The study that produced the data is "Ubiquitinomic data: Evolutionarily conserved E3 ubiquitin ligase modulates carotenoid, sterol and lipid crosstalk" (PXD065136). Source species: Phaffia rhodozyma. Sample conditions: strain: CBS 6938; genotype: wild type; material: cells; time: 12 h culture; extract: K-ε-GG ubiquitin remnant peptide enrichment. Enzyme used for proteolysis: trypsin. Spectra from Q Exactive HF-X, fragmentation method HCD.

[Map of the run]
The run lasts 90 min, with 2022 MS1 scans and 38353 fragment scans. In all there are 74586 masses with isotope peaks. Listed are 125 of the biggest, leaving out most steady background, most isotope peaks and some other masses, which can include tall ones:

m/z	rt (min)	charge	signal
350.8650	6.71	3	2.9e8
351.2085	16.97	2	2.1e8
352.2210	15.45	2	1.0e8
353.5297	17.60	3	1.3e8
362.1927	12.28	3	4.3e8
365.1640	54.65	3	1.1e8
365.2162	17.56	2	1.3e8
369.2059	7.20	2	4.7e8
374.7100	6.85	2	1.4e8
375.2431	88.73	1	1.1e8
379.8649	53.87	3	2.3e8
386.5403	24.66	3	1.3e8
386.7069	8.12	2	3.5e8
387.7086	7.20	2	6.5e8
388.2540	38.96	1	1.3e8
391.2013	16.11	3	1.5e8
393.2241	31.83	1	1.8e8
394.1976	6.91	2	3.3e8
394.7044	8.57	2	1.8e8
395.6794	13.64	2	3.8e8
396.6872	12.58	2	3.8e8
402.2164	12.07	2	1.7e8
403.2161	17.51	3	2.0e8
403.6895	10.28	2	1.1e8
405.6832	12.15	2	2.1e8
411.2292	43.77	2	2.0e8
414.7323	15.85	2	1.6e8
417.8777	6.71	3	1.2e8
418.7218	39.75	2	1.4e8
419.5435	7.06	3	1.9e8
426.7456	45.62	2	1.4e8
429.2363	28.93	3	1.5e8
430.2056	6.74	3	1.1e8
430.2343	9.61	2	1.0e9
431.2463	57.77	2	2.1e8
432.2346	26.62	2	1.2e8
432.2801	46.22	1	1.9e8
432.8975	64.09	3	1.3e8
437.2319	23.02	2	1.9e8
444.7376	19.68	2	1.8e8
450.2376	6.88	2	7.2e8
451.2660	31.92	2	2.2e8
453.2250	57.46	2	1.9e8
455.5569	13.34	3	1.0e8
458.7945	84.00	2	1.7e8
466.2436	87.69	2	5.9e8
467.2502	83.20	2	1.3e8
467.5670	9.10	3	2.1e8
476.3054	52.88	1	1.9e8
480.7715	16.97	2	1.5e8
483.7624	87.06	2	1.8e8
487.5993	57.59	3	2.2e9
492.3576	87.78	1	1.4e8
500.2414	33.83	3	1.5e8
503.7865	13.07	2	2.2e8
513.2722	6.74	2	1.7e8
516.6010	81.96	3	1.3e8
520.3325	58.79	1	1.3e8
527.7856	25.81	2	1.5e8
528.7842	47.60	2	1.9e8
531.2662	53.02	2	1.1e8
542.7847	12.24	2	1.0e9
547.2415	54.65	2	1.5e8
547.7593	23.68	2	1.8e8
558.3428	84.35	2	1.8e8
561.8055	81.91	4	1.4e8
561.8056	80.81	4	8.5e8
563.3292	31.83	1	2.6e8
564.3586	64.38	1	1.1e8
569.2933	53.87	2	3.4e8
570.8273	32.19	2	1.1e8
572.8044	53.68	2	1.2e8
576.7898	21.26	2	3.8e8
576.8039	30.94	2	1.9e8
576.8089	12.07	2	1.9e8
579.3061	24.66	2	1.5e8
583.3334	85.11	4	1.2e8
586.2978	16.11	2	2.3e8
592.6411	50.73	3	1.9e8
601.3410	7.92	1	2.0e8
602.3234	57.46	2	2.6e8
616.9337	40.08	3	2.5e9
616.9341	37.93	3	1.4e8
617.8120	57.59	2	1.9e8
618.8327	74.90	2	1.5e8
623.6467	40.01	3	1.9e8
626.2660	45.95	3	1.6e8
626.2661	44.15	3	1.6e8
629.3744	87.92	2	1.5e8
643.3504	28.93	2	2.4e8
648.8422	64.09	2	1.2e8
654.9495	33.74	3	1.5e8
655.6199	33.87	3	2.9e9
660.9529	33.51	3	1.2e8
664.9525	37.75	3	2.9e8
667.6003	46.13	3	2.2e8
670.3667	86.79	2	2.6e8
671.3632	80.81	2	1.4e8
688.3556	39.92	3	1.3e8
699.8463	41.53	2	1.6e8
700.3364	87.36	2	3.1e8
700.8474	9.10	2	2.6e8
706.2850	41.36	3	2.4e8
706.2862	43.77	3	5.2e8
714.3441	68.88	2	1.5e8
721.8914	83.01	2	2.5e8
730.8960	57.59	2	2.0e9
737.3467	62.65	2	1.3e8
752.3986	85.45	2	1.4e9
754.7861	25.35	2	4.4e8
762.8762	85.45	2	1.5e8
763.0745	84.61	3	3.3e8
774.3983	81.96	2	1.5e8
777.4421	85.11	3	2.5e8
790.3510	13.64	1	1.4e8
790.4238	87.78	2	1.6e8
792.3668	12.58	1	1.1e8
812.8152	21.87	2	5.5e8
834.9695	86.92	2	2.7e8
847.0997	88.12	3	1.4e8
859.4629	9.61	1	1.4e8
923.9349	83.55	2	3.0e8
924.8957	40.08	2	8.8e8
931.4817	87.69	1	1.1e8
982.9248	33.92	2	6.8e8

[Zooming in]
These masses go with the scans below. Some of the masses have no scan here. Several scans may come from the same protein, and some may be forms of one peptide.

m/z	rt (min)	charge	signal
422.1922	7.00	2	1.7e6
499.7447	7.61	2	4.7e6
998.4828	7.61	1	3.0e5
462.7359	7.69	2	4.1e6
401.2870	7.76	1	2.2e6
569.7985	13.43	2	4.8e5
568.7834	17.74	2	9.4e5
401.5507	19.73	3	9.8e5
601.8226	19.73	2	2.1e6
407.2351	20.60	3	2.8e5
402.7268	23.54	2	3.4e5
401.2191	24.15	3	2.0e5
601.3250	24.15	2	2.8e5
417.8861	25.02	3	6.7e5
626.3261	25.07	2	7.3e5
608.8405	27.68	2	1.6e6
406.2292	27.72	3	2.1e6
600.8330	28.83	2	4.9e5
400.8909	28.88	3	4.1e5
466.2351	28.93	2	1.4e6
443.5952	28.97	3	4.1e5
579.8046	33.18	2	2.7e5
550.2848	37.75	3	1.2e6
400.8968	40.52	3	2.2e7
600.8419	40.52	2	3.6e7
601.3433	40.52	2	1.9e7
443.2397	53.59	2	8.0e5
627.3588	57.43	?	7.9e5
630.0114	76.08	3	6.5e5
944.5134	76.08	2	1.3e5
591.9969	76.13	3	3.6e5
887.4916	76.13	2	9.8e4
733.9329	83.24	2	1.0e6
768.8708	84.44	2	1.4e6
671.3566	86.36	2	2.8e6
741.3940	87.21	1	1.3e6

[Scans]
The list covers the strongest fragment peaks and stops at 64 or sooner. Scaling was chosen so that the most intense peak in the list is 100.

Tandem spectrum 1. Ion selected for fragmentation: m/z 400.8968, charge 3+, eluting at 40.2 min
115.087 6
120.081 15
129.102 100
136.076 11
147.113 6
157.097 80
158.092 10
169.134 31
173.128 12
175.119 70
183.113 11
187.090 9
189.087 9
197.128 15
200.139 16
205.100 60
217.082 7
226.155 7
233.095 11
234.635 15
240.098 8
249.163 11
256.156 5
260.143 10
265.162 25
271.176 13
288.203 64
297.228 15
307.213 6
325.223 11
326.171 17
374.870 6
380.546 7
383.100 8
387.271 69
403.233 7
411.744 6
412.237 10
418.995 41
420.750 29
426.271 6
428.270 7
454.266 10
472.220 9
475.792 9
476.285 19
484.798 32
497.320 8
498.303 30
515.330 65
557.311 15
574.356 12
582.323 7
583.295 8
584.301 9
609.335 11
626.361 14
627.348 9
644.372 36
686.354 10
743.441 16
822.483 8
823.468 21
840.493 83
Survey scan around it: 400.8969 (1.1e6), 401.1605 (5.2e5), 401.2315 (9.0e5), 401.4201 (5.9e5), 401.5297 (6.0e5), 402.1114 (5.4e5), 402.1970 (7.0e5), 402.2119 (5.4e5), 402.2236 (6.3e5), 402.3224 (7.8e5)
Matched peaks: y1 = 175.119; y2 = 288.203; y3 = 387.271; y4 = 515.330; y5 = 644.372; y6 = 743.441; y7 = 840.493; y7++ = 420.750; y8++ = 484.798; b2 = 233.095; b5 = 557.311; b6 = 686.354; y1-NH3 = 158.092; y2-NH3 = 271.176; y4-H2O = 497.320; y4-NH3 = 498.303; y5-H2O = 626.361; y5-NH3 = 627.348; y7-H2O = 822.483; y7-NH3 = 823.468; y7-H2O++ = 411.744; y7-NH3++ = 412.237; y8-H2O++ = 475.792; y8-NH3++ = 476.285; a2 = 205.100; internal-PV-CO = 169.134; internal-PV = 197.128; internal-KP = 226.155; internal-MK = 260.143; internal-KPV = 325.223; internal-PVE = 326.171; internal-KPVE = 454.266
Interpretation: TMKPVEQVLR (0.99)
Protein: non-chaperonin molecular chaperone ATPase (A0A0F7SXV6, Phaffia rhodozyma)

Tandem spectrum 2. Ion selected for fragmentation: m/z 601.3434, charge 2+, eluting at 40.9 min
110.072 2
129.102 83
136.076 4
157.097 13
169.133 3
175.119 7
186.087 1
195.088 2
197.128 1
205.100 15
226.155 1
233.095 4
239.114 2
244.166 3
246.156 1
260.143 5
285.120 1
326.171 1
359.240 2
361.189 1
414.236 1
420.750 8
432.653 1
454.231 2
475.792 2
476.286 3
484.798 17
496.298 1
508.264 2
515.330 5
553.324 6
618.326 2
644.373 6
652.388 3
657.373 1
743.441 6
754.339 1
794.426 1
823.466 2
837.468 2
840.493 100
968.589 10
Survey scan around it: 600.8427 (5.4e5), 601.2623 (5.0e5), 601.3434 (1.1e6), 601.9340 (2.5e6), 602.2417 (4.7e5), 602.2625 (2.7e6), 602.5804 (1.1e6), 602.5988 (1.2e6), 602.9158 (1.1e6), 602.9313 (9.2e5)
Matched peaks: y1 = 175.119; y4 = 515.330; y5 = 644.373; y6 = 743.441; y7 = 840.493; y7++ = 420.750; y8 = 968.589; y8++ = 484.798; b2 = 233.095; b3 = 361.189; y7-NH3 = 823.466; y8-H2O++ = 475.792; y8-NH3++ = 476.286; a2 = 205.100; internal-PV-CO = 169.133; internal-PV = 197.128; internal-KP = 226.155; internal-MK = 260.143; internal-PVE = 326.171; internal-PVEQ = 454.231
Interpretation: TMKPVEQVLR with an M+1 precursor (0.99)
Protein: non-chaperonin molecular chaperone ATPase (A0A0F7SXV6, Phaffia rhodozyma)

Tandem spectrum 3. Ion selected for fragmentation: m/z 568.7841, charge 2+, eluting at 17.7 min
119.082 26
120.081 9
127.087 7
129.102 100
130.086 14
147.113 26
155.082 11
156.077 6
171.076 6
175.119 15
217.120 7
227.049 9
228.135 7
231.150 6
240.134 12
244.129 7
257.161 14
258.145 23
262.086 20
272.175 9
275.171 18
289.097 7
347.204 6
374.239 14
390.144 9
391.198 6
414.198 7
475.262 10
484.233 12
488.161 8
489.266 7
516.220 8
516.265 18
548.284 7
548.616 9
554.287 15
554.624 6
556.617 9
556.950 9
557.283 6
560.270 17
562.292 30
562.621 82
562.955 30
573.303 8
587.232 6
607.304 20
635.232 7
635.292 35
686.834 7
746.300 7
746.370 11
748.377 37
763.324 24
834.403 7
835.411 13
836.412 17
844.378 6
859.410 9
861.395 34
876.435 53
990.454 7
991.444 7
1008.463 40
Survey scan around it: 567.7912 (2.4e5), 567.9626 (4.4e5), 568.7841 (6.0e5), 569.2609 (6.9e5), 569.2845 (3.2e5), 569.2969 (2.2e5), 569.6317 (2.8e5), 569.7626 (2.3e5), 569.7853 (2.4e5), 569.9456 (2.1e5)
Matched peaks: y1 = 147.113; y2 = 275.171; y3 = 374.239; y4 = 489.266; y6 = 746.370; y7 = 861.395; y8 = 1008.463; b3 = 391.198; b6 = 763.324; b8 = 990.454; y1-H2O = 129.102; y1-NH3 = 130.086; y2-H2O = 257.161; y2-NH3 = 258.145; y8-NH3 = 991.444; b6-NH3 = 746.300; b7-H2O = 844.378; precursor-NH3++ = 560.270; internal-DEQD = 488.161; immonium F = 120.081
Interpretation: KFDEQDVQK (0.99)
Protein: non-chaperonin molecular chaperone ATPase (A0A0F7SXV6, Phaffia rhodozyma)
Likely interfering peptide: TC(cam)QLC(cam)QTAR [z=2] - y1 = 175.119; b2 = 262.086; y3 = 347.204; b3 = 390.144; y4 = 475.262; y5 = 635.292; y6 = 748.377; y7 = 876.435

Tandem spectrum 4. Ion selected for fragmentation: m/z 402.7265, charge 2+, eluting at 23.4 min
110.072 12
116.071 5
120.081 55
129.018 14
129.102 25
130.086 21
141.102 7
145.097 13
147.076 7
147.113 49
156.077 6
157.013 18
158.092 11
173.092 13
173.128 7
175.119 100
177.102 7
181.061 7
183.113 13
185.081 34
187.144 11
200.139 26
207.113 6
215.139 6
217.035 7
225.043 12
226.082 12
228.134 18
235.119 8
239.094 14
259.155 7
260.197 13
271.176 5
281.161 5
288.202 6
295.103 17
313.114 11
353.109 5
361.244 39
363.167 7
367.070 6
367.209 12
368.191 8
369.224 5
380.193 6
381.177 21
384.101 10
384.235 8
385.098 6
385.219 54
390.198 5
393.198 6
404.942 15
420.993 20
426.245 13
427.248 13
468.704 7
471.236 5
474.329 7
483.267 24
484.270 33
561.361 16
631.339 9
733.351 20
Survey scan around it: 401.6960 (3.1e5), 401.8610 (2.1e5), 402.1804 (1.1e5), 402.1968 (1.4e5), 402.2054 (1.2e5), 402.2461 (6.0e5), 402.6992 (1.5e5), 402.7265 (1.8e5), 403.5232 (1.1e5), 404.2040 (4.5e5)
Matched peaks: y1 = 147.113; y2 = 260.197; y3 = 361.244; y4 = 474.329; y5 = 561.361; y1-H2O = 129.102; y1-NH3 = 130.086; b2-H2O = 226.082; b3-H2O = 313.114
Interpretation: ENSITIK (0.95)
Protein: non-chaperonin molecular chaperone ATPase (A0A0F7SXV6, Phaffia rhodozyma)

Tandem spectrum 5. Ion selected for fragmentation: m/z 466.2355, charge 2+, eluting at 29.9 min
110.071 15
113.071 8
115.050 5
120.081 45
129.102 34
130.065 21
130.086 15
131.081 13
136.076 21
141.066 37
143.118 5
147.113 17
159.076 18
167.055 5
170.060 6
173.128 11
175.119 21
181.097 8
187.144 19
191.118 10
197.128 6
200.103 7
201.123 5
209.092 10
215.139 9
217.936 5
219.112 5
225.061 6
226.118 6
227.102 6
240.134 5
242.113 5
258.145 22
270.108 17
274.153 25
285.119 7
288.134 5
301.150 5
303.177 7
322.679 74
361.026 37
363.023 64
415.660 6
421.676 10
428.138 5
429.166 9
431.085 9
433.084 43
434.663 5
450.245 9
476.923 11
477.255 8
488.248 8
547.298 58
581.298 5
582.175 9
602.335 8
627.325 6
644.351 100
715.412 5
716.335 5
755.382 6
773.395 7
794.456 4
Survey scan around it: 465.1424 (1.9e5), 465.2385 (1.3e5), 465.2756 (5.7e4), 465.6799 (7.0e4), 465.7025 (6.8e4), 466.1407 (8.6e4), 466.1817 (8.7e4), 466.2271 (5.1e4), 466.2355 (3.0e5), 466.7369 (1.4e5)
Matched peaks: y1 = 175.119; y2 = 303.177; y3 = 450.245; y4 = 547.298; y4++ = 274.153; y5 = 644.351; y5++ = 322.679; y6 = 773.395; b2 = 159.076; y5-NH3 = 627.325; y6-H2O = 755.382; b2-H2O = 141.066; b3-H2O = 270.108; a2 = 131.081; internal-EP-H2O = 209.092; internal-EP = 227.102; immonium F = 120.081
Interpretation: GTEPPFQR (0.99)
Protein: Pyruvate dehydrogenase E1 component subunit alpha (A0A0F7SLV6, Phaffia rhodozyma)

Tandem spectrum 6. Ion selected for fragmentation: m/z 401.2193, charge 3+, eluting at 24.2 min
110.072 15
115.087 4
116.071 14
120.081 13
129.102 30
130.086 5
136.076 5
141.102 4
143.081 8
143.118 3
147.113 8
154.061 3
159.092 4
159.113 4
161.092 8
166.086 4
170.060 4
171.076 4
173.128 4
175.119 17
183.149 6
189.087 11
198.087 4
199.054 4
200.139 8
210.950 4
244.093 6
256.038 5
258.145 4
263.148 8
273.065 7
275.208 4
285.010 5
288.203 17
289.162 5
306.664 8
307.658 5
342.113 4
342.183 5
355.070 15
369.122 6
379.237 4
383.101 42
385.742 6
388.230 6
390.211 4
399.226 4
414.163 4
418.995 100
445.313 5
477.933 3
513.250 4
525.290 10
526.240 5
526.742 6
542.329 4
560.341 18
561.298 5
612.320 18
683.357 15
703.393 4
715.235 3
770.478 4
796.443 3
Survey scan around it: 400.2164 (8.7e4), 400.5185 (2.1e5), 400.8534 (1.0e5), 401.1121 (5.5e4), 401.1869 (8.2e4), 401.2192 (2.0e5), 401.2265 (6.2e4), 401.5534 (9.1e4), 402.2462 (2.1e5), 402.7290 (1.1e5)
Matched peaks: y1 = 147.113; y2 = 275.208; y4 = 445.313; y5 = 560.341; y7 = 770.478; y7++ = 385.742; b2 = 189.087; y1-H2O = 129.102; y1-NH3 = 130.086; b2-H2O = 171.076; b4-H2O = 414.163; a2 = 161.092
Interpretation: STQDPIN(deam)GLKK (0.90)
Protein: Pyruvate dehydrogenase E1 component subunit alpha (A0A0F7SLV6, Phaffia rhodozyma)

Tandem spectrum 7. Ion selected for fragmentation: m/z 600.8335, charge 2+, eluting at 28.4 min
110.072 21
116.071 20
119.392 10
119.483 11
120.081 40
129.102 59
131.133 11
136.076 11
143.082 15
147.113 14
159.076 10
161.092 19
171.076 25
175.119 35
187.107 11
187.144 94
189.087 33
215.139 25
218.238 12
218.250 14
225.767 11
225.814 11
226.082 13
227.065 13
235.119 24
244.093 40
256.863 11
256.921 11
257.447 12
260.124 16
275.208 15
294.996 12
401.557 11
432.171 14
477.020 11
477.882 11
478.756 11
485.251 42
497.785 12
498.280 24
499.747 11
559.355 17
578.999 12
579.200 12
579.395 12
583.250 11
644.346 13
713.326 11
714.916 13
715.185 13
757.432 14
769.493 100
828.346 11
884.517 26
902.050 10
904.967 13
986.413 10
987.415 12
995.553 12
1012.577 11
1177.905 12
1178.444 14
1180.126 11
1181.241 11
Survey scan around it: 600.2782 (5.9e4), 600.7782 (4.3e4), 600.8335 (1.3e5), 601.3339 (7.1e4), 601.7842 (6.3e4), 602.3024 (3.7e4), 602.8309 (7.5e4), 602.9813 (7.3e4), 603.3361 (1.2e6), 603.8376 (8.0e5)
Relative to scan 6, this peptide measures about 0.98 Da lighter. Shared peaks include scan 6's b2, y1 and y2. Shifted by that mass: scan 6's y5 to 559.355, y7 to 769.493.
Matched peaks: y1 = 147.113; y2 = 275.208; y5 = 559.355; y7 = 769.493; y8 = 884.517; y9 = 1012.577; b2 = 189.087; b4 = 432.171; y1-H2O = 129.102; y9-NH3 = 995.553; y9-H2O++ = 497.785; y9-NH3++ = 498.280; b2-H2O = 171.076; a2 = 161.092
Interpretation: STQDPINGLKK (0.99)
Protein: Pyruvate dehydrogenase E1 component subunit alpha (A0A0F7SLV6, Phaffia rhodozyma)

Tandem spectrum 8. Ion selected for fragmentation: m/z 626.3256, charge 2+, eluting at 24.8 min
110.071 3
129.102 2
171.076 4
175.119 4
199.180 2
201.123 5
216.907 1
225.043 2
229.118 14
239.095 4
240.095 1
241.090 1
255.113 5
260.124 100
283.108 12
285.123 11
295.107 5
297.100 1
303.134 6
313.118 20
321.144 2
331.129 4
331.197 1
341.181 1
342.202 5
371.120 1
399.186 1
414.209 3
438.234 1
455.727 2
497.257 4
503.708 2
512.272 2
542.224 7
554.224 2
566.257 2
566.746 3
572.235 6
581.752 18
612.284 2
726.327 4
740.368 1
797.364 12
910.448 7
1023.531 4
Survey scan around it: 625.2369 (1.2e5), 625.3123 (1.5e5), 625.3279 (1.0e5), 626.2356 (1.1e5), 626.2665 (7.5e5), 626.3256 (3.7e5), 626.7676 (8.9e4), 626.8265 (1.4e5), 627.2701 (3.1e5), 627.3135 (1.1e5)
Matched peaks: y1 = 175.119; y4 = 497.257; y5 = 612.284; y6 = 726.327; y7 = 797.364; y7++ = 399.186; y8 = 910.448; y8++ = 455.727; y9 = 1023.531; y9++ = 512.272; b2 = 229.118; b3 = 342.202; a2 = 201.123; immonium H = 110.071
Interpretation: VEIIANDQGHR (0.99)
Protein: non-chaperonin molecular chaperone ATPase (A0A0F7SXV6, Phaffia rhodozyma)

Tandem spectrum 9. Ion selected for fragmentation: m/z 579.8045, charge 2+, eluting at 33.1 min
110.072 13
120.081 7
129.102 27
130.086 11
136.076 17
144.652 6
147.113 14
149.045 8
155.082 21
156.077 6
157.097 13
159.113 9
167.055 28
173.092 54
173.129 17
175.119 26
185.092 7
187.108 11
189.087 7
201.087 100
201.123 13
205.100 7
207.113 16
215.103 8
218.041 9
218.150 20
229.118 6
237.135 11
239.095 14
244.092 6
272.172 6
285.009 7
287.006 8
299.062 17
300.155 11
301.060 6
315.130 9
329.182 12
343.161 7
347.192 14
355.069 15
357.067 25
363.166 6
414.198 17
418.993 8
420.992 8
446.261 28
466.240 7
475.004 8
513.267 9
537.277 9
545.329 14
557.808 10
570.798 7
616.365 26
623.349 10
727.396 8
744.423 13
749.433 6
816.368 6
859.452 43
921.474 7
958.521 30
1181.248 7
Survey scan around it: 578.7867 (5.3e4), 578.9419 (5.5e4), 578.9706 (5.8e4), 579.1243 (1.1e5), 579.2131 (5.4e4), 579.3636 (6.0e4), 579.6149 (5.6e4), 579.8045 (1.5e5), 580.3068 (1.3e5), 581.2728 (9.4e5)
Matched peaks: y1 = 147.113; y2 = 218.150; y3 = 347.192; y4 = 446.261; y5 = 545.329; y6 = 616.365; y7 = 744.423; y8 = 859.452; y9 = 958.521; b2 = 201.087; b3 = 300.155; y1-H2O = 129.102; y1-NH3 = 130.086; y2-NH3 = 201.123; y3-H2O = 329.182; y7-NH3 = 727.396; a2 = 173.092; precursor-H2O++ = 570.798; internal-VD-CO = 187.108; internal-VD = 215.103; internal-EV = 229.118; internal-DQ = 244.092; internal-DQA = 315.130; internal-VDQ = 343.161; internal-VDQA = 414.198
Interpretation: AEVDQAVVEAK (0.99)
Protein: Pyruvate dehydrogenase E1 component subunit alpha (A0A0F7SLV6, Phaffia rhodozyma)

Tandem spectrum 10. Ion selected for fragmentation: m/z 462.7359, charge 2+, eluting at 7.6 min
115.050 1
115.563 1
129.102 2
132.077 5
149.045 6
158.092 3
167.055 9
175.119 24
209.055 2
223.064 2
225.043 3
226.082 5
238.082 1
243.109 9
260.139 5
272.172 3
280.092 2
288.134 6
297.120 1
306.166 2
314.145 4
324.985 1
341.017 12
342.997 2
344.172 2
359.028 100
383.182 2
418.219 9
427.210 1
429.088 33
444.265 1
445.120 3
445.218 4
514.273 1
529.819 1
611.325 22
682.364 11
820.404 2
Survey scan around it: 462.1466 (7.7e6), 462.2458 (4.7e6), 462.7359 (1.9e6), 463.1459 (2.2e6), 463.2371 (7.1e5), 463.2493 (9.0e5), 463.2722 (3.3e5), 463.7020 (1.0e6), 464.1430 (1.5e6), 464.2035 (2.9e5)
Matched peaks: y1 = 175.119; y2 = 272.172; y4 = 514.273; y5 = 611.325; y5++ = 306.166; y6 = 682.364; b2 = 243.109; b3 = 314.145; y1-NH3 = 158.092; b2-NH3 = 226.082; b3-NH3 = 297.120
Interpretation: NQAPQNPR (0.99)
Protein: non-chaperonin molecular chaperone ATPase (A0A0F7SXV6, Phaffia rhodozyma)

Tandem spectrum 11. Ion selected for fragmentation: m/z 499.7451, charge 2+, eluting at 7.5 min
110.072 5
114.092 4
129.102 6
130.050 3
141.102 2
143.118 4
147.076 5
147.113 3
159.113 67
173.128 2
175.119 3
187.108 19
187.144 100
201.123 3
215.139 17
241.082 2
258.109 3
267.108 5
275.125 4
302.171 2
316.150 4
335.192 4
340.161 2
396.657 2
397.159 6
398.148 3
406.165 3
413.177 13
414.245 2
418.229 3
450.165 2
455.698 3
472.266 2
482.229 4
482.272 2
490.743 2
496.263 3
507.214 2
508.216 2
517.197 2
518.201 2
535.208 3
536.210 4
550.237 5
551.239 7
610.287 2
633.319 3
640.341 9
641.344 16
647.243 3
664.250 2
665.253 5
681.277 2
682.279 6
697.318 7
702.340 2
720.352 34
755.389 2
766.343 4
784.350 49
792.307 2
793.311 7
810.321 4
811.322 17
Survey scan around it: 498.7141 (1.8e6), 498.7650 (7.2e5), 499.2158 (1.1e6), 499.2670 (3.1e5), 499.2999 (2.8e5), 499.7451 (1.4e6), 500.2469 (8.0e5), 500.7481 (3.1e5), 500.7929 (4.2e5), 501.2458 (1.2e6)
Matched peaks: y1 = 147.113; y3 = 335.192; y4 = 482.229; y5 = 610.287; y6 = 697.318; y7 = 784.350; b2 = 215.139; b3 = 302.171; y1-H2O = 129.102; y4-CH4SO = 418.229; y6-CH4SO = 633.319; y6-H2O++ = 340.161; y7-CH4SO = 720.352; y7-H2O = 766.343; a2 = 187.144; precursor-H2O++ = 490.743; internal-SSQM(ox) = 450.165
Interpretation: TLSSQM(ox)STK (0.99)
Protein: non-chaperonin molecular chaperone ATPase (A0A0F7SXV6, Phaffia rhodozyma)

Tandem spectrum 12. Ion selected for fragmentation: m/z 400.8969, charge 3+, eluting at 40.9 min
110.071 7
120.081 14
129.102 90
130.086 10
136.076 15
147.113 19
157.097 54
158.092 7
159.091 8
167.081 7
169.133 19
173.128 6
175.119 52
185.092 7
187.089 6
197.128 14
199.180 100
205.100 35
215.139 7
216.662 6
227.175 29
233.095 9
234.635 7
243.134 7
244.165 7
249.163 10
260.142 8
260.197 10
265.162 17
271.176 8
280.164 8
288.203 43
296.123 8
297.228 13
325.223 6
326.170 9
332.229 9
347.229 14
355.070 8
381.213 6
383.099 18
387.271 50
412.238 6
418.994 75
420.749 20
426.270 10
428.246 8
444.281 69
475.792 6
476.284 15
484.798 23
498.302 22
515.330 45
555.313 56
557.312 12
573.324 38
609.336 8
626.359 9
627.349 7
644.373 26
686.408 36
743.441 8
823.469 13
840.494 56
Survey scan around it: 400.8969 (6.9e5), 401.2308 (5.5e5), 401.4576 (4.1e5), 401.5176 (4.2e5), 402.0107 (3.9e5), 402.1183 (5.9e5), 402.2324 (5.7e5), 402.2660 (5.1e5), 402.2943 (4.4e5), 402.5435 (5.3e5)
Same precursor as scan 1. The peaks in common include scan 1's y2, y3, y4, y5, y6, y7, y7++ and y8++.
Matched peaks: y1 = 175.119; y2 = 288.203; y3 = 387.271; y4 = 515.330; y5 = 644.373; y6 = 743.441; y7 = 840.494; y7++ = 420.749; y8++ = 484.798; b2 = 233.095; b5 = 557.312; y1-NH3 = 158.092; y2-NH3 = 271.176; y4-NH3 = 498.302; y5-H2O = 626.359; y5-NH3 = 627.349; y7-NH3 = 823.469; y7-NH3++ = 412.238; y8-H2O++ = 475.792; y8-NH3++ = 476.284; a2 = 205.100; internal-KPV = 325.223; internal-PVE = 326.170
Interpretation: TMKPVEQVLR (0.99)
Protein: non-chaperonin molecular chaperone ATPase (A0A0F7SXV6, Phaffia rhodozyma)

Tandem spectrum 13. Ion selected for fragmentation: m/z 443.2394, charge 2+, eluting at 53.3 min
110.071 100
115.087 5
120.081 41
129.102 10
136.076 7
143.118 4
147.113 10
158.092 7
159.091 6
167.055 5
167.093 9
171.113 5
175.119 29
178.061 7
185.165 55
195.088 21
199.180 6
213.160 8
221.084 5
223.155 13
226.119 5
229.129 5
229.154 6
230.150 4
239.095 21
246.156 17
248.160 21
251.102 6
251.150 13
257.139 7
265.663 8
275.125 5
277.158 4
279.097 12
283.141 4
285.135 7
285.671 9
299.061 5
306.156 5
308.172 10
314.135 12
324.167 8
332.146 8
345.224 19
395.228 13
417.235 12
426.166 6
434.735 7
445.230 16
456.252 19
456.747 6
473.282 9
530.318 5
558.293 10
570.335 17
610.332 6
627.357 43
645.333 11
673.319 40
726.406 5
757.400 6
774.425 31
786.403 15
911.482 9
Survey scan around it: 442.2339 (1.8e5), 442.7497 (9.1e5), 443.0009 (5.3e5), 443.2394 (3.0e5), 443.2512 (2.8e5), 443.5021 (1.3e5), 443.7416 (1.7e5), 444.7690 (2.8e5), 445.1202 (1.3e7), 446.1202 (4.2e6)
Matched peaks: y1 = 147.113; y2 = 248.160; y3 = 395.228; y4 = 558.293; y5 = 673.319; y6 = 786.403; b2 = 213.160; y1-H2O = 129.102; y2-H2O = 230.150; a2 = 185.165; internal-DYF = 426.166; immonium F = 120.081; immonium Y = 136.076
Interpretation: VIDYFTK (0.99)
Protein: non-chaperonin molecular chaperone ATPase (A0A0F7SXV6, Phaffia rhodozyma)
Likely interfering peptide: LGHHIISVHFGPQVAR [z=4] - b2 = 171.113; y1 = 175.119; y2 = 246.156; b3 = 308.172; y3 = 345.224; b4 = 445.230; y4 = 473.282; y5 = 570.335; y6 = 627.357; y7 = 774.425; y8 = 911.482

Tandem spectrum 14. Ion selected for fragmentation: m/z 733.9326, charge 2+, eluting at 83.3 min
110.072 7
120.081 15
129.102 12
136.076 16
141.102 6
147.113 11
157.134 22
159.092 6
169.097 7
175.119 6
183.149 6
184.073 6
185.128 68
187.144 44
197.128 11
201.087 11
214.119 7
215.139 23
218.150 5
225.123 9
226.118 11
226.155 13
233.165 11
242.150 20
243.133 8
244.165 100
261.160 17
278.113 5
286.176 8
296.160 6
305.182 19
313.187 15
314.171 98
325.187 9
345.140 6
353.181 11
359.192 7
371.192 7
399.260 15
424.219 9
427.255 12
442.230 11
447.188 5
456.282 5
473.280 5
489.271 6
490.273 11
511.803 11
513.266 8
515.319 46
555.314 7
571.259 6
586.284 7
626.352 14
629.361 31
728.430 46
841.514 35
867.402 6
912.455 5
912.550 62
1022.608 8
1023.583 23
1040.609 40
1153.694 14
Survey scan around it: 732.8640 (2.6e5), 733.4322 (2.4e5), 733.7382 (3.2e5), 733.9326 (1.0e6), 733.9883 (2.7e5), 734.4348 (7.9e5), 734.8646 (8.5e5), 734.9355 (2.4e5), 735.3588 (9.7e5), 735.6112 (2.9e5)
Matched peaks: y1 = 147.113; y2 = 218.150; y3 = 305.182; y5 = 515.319; y6 = 629.361; y7 = 728.430; y8 = 841.514; y9 = 912.550; y10 = 1040.609; y11 = 1153.694; b2 = 185.128; b3 = 314.171; b4 = 427.255; b5 = 555.314; b6 = 626.352; y1-H2O = 129.102; y10-H2O = 1022.608; y10-NH3 = 1023.583; y10-H2O++ = 511.803; b3-H2O = 296.160; a2 = 157.134; a3 = 286.176; a4 = 399.260; internal-AE = 201.087; internal-VN = 214.119; internal-EI-CO = 215.139; internal-EI-H2O = 225.123; internal-IQ = 242.150; internal-EI = 243.133; internal-IQA = 313.187; internal-NPI = 325.187; internal-EIQ-H2O = 353.181; internal-EIQ = 371.192; internal-AEIQ = 442.230
Interpretation: LAEIQAIVNPISAK (0.99)
Protein: non-chaperonin molecular chaperone ATPase (A0A0F7SXV6, Phaffia rhodozyma)

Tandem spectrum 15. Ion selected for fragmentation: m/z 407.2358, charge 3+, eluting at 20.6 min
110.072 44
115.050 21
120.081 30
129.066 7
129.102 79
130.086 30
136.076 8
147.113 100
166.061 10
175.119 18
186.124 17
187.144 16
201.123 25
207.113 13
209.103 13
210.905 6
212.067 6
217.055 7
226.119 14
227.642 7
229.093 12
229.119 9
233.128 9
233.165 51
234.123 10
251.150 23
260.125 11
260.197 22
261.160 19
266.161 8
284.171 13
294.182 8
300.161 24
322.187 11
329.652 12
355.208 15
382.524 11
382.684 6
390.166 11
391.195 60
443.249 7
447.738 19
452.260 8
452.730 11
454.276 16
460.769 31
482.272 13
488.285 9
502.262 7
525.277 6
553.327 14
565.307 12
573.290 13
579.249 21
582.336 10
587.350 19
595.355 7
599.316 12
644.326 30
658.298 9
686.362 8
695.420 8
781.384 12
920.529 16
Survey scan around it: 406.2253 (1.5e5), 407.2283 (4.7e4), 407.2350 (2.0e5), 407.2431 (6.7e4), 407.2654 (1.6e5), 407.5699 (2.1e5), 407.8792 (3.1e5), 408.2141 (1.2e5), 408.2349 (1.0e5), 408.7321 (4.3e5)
Matched peaks: y1 = 147.113; y2 = 284.171; y3 = 355.208; y4 = 454.276; y4++ = 227.642; y5 = 582.336; y6 = 695.420; y8 = 920.529; y8++ = 460.769; y10++ = 553.327; b1 = 115.050; b5 = 525.277; y1-H2O = 129.102; y1-NH3 = 130.086; y2-H2O = 266.161; y5-NH3 = 565.307; y8-NH3++ = 452.260; immonium H = 110.072
Interpretation: (carb)-AGKPQIQVAHK (0.85)
Protein: non-chaperonin molecular chaperone ATPase (A0A0F7SXV6, Phaffia rhodozyma)

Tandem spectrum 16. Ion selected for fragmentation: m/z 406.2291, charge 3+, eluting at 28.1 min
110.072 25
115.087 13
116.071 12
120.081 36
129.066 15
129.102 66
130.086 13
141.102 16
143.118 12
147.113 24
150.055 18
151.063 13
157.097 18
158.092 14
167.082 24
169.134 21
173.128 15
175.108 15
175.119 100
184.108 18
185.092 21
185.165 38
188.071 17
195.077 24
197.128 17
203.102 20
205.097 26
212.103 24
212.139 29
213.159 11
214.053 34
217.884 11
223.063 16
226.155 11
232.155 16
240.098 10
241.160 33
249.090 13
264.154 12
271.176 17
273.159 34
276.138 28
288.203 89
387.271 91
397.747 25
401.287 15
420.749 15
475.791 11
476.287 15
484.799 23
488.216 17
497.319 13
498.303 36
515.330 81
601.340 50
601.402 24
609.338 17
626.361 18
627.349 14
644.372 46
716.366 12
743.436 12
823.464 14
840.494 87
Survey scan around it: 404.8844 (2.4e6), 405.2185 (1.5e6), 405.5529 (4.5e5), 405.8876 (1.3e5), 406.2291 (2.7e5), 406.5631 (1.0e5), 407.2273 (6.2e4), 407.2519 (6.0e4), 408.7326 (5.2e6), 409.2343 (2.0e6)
Relative to scan 12, this peptide measures about 16.00 Da heavier. Shared peaks include scan 12's y2, y3, y4, y5, y6, y7, y7++ and y8++. Moved by the same mass: that scan's b2 to 249.090.
Matched peaks: y1 = 175.119; y2 = 288.203; y3 = 387.271; y4 = 515.330; y5 = 644.372; y6 = 743.436; y7 = 840.494; y7++ = 420.749; y8++ = 484.799; b2 = 249.090; y1-NH3 = 158.092; y2-NH3 = 271.176; y4-H2O = 497.319; y4-NH3 = 498.303; y5-H2O = 626.361; y5-NH3 = 627.349; y7-NH3 = 823.464; y8-H2O++ = 475.791; y8-NH3++ = 476.287; b2-CH4SO = 185.092; internal-PV-CO = 169.134; internal-VL-CO = 185.165; internal-PV = 197.128; internal-VL = 213.159; internal-KP = 226.155; internal-M(ox)K = 276.138
Interpretation: TM(ox)KPVEQVLR (0.99)
Protein: non-chaperonin molecular chaperone ATPase (A0A0F7SXV6, Phaffia rhodozyma)

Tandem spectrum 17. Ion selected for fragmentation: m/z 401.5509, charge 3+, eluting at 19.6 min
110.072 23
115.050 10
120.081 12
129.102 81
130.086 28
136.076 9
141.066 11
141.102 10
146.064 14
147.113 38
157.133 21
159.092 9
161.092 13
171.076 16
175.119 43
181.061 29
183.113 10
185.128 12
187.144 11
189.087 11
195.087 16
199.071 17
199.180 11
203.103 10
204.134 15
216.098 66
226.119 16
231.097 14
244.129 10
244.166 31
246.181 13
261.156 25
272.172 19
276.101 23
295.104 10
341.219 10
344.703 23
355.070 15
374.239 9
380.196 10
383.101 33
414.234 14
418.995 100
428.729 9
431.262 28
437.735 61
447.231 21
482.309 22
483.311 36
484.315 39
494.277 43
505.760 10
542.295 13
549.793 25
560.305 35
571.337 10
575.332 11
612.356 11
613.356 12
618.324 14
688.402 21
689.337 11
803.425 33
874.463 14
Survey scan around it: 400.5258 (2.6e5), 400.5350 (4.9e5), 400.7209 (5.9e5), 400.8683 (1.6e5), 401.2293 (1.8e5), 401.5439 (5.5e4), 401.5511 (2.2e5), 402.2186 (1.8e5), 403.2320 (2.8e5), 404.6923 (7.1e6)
Matched peaks: y1 = 147.113; y2 = 204.134; y3 = 261.156; y4 = 374.239; y5 = 431.262; y6 = 560.305; y7 = 688.402; y7++ = 344.703; y8 = 803.425; y9 = 874.463; y9++ = 437.735; y10++ = 494.277; b2 = 216.098; y1-H2O = 129.102; y1-NH3 = 130.086; y3-NH3 = 244.129; y5-NH3 = 414.234; y6-H2O = 542.295; y9-H2O++ = 428.729; y11-NH3++ = 549.793; b2-NH3 = 199.071
Interpretation: SQLADKEGLGGK (0.99)
Protein: non-chaperonin molecular chaperone ATPase (A0A0F7SXV6, Phaffia rhodozyma)

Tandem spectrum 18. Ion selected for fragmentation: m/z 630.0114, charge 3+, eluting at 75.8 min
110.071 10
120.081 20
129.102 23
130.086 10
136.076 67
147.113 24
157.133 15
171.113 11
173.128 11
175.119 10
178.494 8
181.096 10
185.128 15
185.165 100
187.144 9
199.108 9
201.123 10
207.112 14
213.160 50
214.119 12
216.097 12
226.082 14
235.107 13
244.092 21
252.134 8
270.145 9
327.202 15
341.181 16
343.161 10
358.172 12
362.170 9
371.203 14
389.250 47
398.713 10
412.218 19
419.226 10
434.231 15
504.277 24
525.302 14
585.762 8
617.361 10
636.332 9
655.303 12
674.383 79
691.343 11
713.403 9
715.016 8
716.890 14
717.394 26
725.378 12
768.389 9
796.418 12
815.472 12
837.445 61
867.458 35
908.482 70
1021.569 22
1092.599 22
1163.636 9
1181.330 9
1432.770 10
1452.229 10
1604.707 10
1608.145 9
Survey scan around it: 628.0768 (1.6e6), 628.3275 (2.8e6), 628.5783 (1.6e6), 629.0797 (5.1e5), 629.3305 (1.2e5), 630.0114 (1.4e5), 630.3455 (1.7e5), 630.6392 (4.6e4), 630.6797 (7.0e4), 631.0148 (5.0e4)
Matched peaks: y1 = 147.113; y2 = 389.250; y3 = 504.277; y4 = 617.361; y5 = 674.383; y6 = 837.445; y6++ = 419.226; y7 = 908.482; y8 = 1021.569; y9 = 1092.599; y10 = 1163.636; y13 = 1432.770; y13++ = 716.890; b2 = 213.160; b3 = 327.202; b7 = 725.378; b8 = 796.418; b9 = 867.458; y1-H2O = 129.102; y1-NH3 = 130.086; b6-H2O = 636.332; a2 = 185.165; internal-AI-CO = 157.133; internal-GL = 171.113; internal-PT-H2O = 181.096; internal-AI = 185.128; internal-PT = 199.108; internal-AY-CO = 207.112; internal-VN = 214.119; internal-NE-CO = 216.097; internal-NE-H2O = 226.082; internal-AY = 235.107; internal-NE = 244.092; internal-PTA-H2O = 252.134; internal-PTA = 270.145; internal-PTAA = 341.181; internal-VNE = 343.161; internal-DK(gg) = 358.172; internal-PTAAA = 412.218; internal-PTAAAI = 525.302; immonium Y = 136.076
Interpretation: IVNEPTAAAIAYGLDK(gg)K (0.99)
Protein: non-chaperonin molecular chaperone ATPase (A0A0F7SXV6, Phaffia rhodozyma)

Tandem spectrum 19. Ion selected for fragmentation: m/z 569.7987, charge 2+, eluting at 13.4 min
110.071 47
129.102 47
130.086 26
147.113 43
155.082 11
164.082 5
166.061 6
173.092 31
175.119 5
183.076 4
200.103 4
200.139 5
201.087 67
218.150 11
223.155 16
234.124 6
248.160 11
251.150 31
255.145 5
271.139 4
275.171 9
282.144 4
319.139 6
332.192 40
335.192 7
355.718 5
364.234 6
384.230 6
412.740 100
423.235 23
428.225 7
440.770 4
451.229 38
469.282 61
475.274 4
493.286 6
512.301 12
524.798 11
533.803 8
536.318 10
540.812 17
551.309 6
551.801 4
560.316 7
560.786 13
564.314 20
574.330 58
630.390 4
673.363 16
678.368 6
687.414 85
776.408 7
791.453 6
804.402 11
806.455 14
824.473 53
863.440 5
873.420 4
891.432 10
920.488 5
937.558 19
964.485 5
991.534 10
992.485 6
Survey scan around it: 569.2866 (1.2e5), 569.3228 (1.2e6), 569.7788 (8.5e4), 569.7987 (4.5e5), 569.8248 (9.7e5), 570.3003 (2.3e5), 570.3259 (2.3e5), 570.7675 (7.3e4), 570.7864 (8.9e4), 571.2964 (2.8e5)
Matched peaks: y1 = 147.113; y2 = 248.160; y3 = 335.192; b6 = 673.363; b7 = 804.402; b8 = 891.432; b9 = 992.485; y1-H2O = 129.102; y1-NH3 = 130.086; y9-H2O = 964.485; b8-H2O = 873.420; a7 = 776.408; a8 = 863.440
Interpretation: RTLSSQMSTK (0.90)
Protein: non-chaperonin molecular chaperone ATPase (A0A0F7SXV6, Phaffia rhodozyma)

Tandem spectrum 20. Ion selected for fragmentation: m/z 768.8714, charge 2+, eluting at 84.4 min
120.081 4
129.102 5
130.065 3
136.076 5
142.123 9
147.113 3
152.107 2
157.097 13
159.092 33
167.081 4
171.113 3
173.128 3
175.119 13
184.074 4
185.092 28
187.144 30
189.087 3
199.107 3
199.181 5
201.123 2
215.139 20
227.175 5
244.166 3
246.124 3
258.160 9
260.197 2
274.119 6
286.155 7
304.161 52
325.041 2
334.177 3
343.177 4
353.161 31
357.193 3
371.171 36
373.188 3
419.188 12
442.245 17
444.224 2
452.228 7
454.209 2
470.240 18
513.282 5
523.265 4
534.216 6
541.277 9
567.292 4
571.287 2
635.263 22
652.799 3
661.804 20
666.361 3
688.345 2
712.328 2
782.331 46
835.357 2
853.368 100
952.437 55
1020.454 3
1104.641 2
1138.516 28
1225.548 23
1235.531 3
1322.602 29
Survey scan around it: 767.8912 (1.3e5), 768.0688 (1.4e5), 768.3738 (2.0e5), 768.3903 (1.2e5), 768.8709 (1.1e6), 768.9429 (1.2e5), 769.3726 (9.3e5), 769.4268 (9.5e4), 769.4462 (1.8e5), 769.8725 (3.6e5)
Matched peaks: y1 = 175.119; y2 = 304.161; y3 = 419.188; y4 = 534.216; y5 = 635.263; y6 = 782.331; y7 = 853.368; y8 = 952.437; y9 = 1138.516; y10 = 1225.548; y11 = 1322.602; y11++ = 661.804; y12++ = 712.328; b2 = 215.139; y2-H2O = 286.155; y7-H2O = 835.357; y11-H2O++ = 652.799; b5-H2O = 567.292; b6-H2O = 666.361; a2 = 187.144; internal-PS-CO = 157.097; internal-PS-H2O = 167.081; internal-VA = 171.113; internal-PS = 185.092; internal-TP = 199.107; internal-SW-CO = 246.124; internal-SW = 274.119; internal-PSW-H2O = 353.161; internal-WVA = 357.193; internal-PSW = 371.171; internal-SWV = 373.188; internal-SWVA = 444.224; internal-PSWV = 470.240; internal-PSWVA = 541.277; internal-PSWVAF = 688.345; immonium F = 120.081; immonium W = 159.092
Interpretation: ITPSWVAFTDDER (0.99)
Protein: non-chaperonin molecular chaperone ATPase (A0A0F7SXV6, Phaffia rhodozyma)

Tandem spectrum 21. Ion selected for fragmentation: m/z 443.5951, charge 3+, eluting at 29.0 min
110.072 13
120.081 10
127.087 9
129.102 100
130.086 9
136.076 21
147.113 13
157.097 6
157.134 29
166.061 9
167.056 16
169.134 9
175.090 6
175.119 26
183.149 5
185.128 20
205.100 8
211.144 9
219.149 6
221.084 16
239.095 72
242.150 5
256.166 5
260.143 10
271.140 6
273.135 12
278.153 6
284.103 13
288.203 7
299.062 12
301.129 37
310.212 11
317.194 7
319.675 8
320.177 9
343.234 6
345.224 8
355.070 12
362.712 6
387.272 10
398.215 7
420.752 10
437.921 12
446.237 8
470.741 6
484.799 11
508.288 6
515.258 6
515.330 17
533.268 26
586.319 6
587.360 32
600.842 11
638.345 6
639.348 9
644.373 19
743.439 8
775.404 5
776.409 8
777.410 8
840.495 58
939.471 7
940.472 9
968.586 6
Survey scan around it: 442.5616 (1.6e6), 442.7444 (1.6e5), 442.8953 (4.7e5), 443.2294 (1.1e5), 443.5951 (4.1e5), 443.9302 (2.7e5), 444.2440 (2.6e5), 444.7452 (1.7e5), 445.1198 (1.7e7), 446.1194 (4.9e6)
Against scan 12, this peptide measures about 128.09 Da heavier. The peaks in common include that scan's y2, y3, y4, y5, y6, y7, y7++ and y8++.
Matched peaks: y1 = 175.119; y2 = 288.203; y3 = 387.272; y4 = 515.330; y5 = 644.373; y6 = 743.439; y7 = 840.495; y7++ = 420.752; y8 = 968.586; y8++ = 484.799; y10++ = 600.842; precursor-NH3+++ = 437.921
Interpretation: KTMKPVEQVLR (0.99)
Protein: non-chaperonin molecular chaperone ATPase (A0A0F7SXV6, Phaffia rhodozyma)

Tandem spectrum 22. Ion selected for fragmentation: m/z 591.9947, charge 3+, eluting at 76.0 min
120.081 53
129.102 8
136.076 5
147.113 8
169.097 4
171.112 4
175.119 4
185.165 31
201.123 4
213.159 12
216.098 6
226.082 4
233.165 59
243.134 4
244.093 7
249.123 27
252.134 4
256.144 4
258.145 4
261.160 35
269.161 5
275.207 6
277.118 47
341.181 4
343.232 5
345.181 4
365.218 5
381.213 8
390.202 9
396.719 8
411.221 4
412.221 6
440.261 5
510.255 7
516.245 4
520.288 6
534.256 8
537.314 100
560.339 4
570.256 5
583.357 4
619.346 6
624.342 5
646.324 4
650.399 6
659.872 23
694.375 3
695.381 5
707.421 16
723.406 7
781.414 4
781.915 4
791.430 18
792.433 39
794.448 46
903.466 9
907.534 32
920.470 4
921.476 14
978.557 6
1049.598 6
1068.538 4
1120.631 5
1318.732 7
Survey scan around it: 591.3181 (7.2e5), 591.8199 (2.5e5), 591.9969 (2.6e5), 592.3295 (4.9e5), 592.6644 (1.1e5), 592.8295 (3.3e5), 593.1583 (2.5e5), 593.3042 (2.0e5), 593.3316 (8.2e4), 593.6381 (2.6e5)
Compared with scan 18, this peptide measures about 114.05 Da lighter. The peaks in common include scan 18's b2 and y1. Moved by the same mass: that scan's y2 to 275.207, y5 to 560.339, y6 to 723.406, y9 to 978.557, y10 to 1049.598.
Matched peaks: y1 = 147.113; y2 = 275.207; y5 = 560.339; y6 = 723.406; y9 = 978.557; y10 = 1049.598; y11 = 1120.631; y13 = 1318.732; y13++ = 659.872; y15++ = 781.414; b2 = 213.159; y1-H2O = 129.102; a2 = 185.165; internal-PTAA = 341.181; internal-PTAAA = 412.221; immonium Y = 136.076; y15++ isotope = 781.915
Interpretation: IVNEPTAAAIAYGLDKK (0.99)
Protein: non-chaperonin molecular chaperone ATPase (A0A0F7SXV6, Phaffia rhodozyma)
Likely interfering peptide: LFEPALEYAK [z=2] - b2 = 261.160; y3 = 381.213; b3 = 390.202; y4 = 510.255; y6 = 694.375; y7 = 791.430; y8 = 920.470

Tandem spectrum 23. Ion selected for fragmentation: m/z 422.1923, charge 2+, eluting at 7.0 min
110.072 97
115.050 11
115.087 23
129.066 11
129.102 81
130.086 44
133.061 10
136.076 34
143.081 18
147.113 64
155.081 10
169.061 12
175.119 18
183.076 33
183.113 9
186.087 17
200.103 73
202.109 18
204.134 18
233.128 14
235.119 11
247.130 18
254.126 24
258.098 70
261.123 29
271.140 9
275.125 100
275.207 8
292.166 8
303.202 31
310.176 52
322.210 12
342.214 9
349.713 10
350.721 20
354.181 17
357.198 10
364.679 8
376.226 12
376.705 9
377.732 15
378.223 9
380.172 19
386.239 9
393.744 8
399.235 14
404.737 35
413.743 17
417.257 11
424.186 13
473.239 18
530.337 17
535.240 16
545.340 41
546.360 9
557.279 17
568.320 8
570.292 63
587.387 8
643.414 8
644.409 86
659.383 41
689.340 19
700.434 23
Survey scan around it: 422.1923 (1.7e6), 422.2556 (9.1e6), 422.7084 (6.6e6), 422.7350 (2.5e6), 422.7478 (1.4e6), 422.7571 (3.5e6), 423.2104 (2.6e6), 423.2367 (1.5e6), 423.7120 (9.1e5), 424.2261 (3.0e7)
Matched peaks: y1 = 147.113; y2 = 204.134; y5 = 568.320; y6++ = 364.679; y1-H2O = 129.102; y1-NH3 = 130.086; immonium H = 110.072
Interpretation: DC(cam)NHLGK (0.90)
Protein: non-chaperonin molecular chaperone ATPase (A0A0F7SXV6, Phaffia rhodozyma)
Likely interfering peptide: AAGPTAVKK [z=2] - b2 = 143.081; b3 = 200.103; y2 = 275.207; y5 = 546.360; y6 = 643.414; y7 = 700.434

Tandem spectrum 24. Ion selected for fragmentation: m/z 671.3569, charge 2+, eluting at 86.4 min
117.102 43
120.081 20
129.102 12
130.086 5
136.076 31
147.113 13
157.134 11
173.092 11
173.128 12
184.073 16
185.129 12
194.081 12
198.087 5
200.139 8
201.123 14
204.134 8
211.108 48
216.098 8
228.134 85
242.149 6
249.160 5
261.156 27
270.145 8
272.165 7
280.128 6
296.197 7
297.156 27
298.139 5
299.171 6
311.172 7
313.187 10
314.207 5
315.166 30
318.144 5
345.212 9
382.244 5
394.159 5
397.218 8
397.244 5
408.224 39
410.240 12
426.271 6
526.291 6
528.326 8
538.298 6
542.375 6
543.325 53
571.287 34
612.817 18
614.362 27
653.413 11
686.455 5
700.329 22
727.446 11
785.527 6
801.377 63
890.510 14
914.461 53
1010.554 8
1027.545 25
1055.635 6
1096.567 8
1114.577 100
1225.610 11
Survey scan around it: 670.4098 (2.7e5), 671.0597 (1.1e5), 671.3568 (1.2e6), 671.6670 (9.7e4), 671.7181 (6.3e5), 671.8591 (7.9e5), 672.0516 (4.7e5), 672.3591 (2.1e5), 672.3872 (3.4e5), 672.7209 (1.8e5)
Matched peaks: y1 = 147.113; y2 = 204.134; y3 = 261.156; y4 = 408.224; y5 = 571.287; y6 = 700.329; y7 = 801.377; y8 = 914.461; y9 = 1027.545; y10 = 1114.577; b2 = 228.134; b3 = 315.166; y1-H2O = 129.102; y1-NH3 = 130.086; y10-H2O = 1096.567; y11-NH3 = 1225.610; y11-H2O++ = 612.817; b2-NH3 = 211.108; b3-H2O = 297.156; b3-NH3 = 298.139; b4-H2O = 410.240; a2 = 200.139; internal-SL-CO = 173.128; internal-QS-H2O = 198.087; internal-SL = 201.123; internal-QS = 216.098; internal-SLL-H2O = 296.197; internal-SLL = 314.207; internal-TEY = 394.159; immonium F = 120.081; immonium Y = 136.076
Interpretation: VQSLLTEYFGGK (0.99)
Protein: non-chaperonin molecular chaperone ATPase (A0A0F7SXV6, Phaffia rhodozyma)

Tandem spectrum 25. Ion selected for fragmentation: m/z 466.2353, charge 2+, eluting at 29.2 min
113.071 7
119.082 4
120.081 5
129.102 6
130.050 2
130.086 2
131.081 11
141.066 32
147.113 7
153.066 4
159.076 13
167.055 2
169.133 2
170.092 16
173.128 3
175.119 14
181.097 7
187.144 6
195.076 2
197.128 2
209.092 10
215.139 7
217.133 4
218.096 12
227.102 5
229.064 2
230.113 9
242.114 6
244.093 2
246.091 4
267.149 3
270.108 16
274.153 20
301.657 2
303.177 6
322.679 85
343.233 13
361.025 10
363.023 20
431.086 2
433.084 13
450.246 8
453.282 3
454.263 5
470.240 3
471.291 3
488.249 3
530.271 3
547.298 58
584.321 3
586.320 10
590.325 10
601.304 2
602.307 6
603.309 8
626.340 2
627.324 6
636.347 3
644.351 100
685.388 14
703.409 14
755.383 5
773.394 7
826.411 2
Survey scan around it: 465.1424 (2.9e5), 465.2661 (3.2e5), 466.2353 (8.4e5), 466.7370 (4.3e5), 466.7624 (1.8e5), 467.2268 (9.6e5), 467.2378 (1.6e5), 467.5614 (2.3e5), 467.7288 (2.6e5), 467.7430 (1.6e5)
Same precursor as scan 5. Recurring here: scan 5's y1, y2, y3, y4, y4++, y5, y5++ and y6.
Matched peaks: y1 = 175.119; y2 = 303.177; y3 = 450.246; y4 = 547.298; y4++ = 274.153; y5 = 644.351; y5++ = 322.679; y6 = 773.394; b2 = 159.076; y4-NH3 = 530.271; y5-NH3 = 627.324; y6-H2O = 755.383; b2-H2O = 141.066; b3-H2O = 270.108; a2 = 131.081; internal-EP-H2O = 209.092; internal-EP = 227.102; internal-PPFQ = 470.240; immonium F = 120.081
Interpretation: GTEPPFQR (0.99)
Protein: Pyruvate dehydrogenase E1 component subunit alpha (A0A0F7SLV6, Phaffia rhodozyma)

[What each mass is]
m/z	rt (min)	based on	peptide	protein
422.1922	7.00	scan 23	DC(cam)NHLGK	non-chaperonin molecular chaperone ATPase (A0A0F7SXV6)
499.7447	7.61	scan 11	TLSSQM(ox)STK	non-chaperonin molecular chaperone ATPase (A0A0F7SXV6)
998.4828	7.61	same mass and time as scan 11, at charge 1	TLSSQM(ox)STK	non-chaperonin molecular chaperone ATPase (A0A0F7SXV6)
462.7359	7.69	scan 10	NQAPQNPR	non-chaperonin molecular chaperone ATPase (A0A0F7SXV6)
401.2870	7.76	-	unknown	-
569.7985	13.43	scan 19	RTLSSQMSTK	non-chaperonin molecular chaperone ATPase (A0A0F7SXV6)
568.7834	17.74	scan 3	KFDEQDVQK	non-chaperonin molecular chaperone ATPase (A0A0F7SXV6)
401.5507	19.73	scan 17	SQLADKEGLGGK	non-chaperonin molecular chaperone ATPase (A0A0F7SXV6)
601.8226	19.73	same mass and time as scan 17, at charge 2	SQLADKEGLGGK	non-chaperonin molecular chaperone ATPase (A0A0F7SXV6)
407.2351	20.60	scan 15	(carb)-AGKPQIQVAHK	non-chaperonin molecular chaperone ATPase (A0A0F7SXV6)
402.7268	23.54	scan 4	ENSITIK	non-chaperonin molecular chaperone ATPase (A0A0F7SXV6)
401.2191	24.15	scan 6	STQDPIN(deam)GLKK	Pyruvate dehydrogenase E1 component subunit alpha (A0A0F7SLV6)
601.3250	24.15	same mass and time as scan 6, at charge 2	STQDPIN(deam)GLKK	Pyruvate dehydrogenase E1 component subunit alpha (A0A0F7SLV6)
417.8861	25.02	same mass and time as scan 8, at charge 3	VEIIANDQGHR	non-chaperonin molecular chaperone ATPase (A0A0F7SXV6)
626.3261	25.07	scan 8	VEIIANDQGHR	non-chaperonin molecular chaperone ATPase (A0A0F7SXV6)
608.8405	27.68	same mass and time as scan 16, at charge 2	TM(ox)KPVEQVLR	non-chaperonin molecular chaperone ATPase (A0A0F7SXV6)
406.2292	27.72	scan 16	TM(ox)KPVEQVLR	non-chaperonin molecular chaperone ATPase (A0A0F7SXV6)
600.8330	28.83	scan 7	STQDPINGLKK	Pyruvate dehydrogenase E1 component subunit alpha (A0A0F7SLV6)
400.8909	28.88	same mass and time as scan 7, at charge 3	STQDPINGLKK	Pyruvate dehydrogenase E1 component subunit alpha (A0A0F7SLV6)
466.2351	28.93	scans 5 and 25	GTEPPFQR	Pyruvate dehydrogenase E1 component subunit alpha (A0A0F7SLV6)
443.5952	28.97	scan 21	KTMKPVEQVLR	non-chaperonin molecular chaperone ATPase (A0A0F7SXV6)
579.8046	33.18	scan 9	AEVDQAVVEAK	Pyruvate dehydrogenase E1 component subunit alpha (A0A0F7SLV6)
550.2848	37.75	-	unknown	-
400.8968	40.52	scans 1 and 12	TMKPVEQVLR	non-chaperonin molecular chaperone ATPase (A0A0F7SXV6)
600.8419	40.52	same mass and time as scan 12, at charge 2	TMKPVEQVLR	non-chaperonin molecular chaperone ATPase (A0A0F7SXV6)
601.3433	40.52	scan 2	TMKPVEQVLR with an M+1 precursor	non-chaperonin molecular chaperone ATPase (A0A0F7SXV6)
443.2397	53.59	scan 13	VIDYFTK	non-chaperonin molecular chaperone ATPase (A0A0F7SXV6)
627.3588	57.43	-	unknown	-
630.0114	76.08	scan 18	IVNEPTAAAIAYGLDK(gg)K	non-chaperonin molecular chaperone ATPase (A0A0F7SXV6)
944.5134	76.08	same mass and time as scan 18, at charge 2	IVNEPTAAAIAYGLDK(gg)K	non-chaperonin molecular chaperone ATPase (A0A0F7SXV6)
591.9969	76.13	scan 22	IVNEPTAAAIAYGLDKK	non-chaperonin molecular chaperone ATPase (A0A0F7SXV6)
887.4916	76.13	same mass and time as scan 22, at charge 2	IVNEPTAAAIAYGLDKK	non-chaperonin molecular chaperone ATPase (A0A0F7SXV6)
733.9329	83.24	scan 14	LAEIQAIVNPISAK	non-chaperonin molecular chaperone ATPase (A0A0F7SXV6)
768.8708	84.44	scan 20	ITPSWVAFTDDER	non-chaperonin molecular chaperone ATPase (A0A0F7SXV6)
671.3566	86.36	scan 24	VQSLLTEYFGGK	non-chaperonin molecular chaperone ATPase (A0A0F7SXV6)
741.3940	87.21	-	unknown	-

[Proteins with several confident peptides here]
- Scans 1, 2, 3, 4, 8, 10, 11, 12, 13, 14, 15, 16, 17, 18, 19, 20, 21, 22, 23 and 24: 16 peptides of non-chaperonin molecular chaperone ATPase (A0A0F7SXV6, Phaffia rhodozyma). These scans cover residues 65-88, 96-103, 116-124, 137-147, 211-227, 275-281, 310-319, 350-360, 384-395, 488-494, 534-540, 587-598 and 634-647 of its 661 residues.
- Scans 5, 6, 7, 9 and 25: 3 peptides of Pyruvate dehydrogenase E1 component subunit alpha (A0A0F7SLV6, Phaffia rhodozyma). These scans cover residues 326-336, 358-368 and 387-394 of its 404 residues.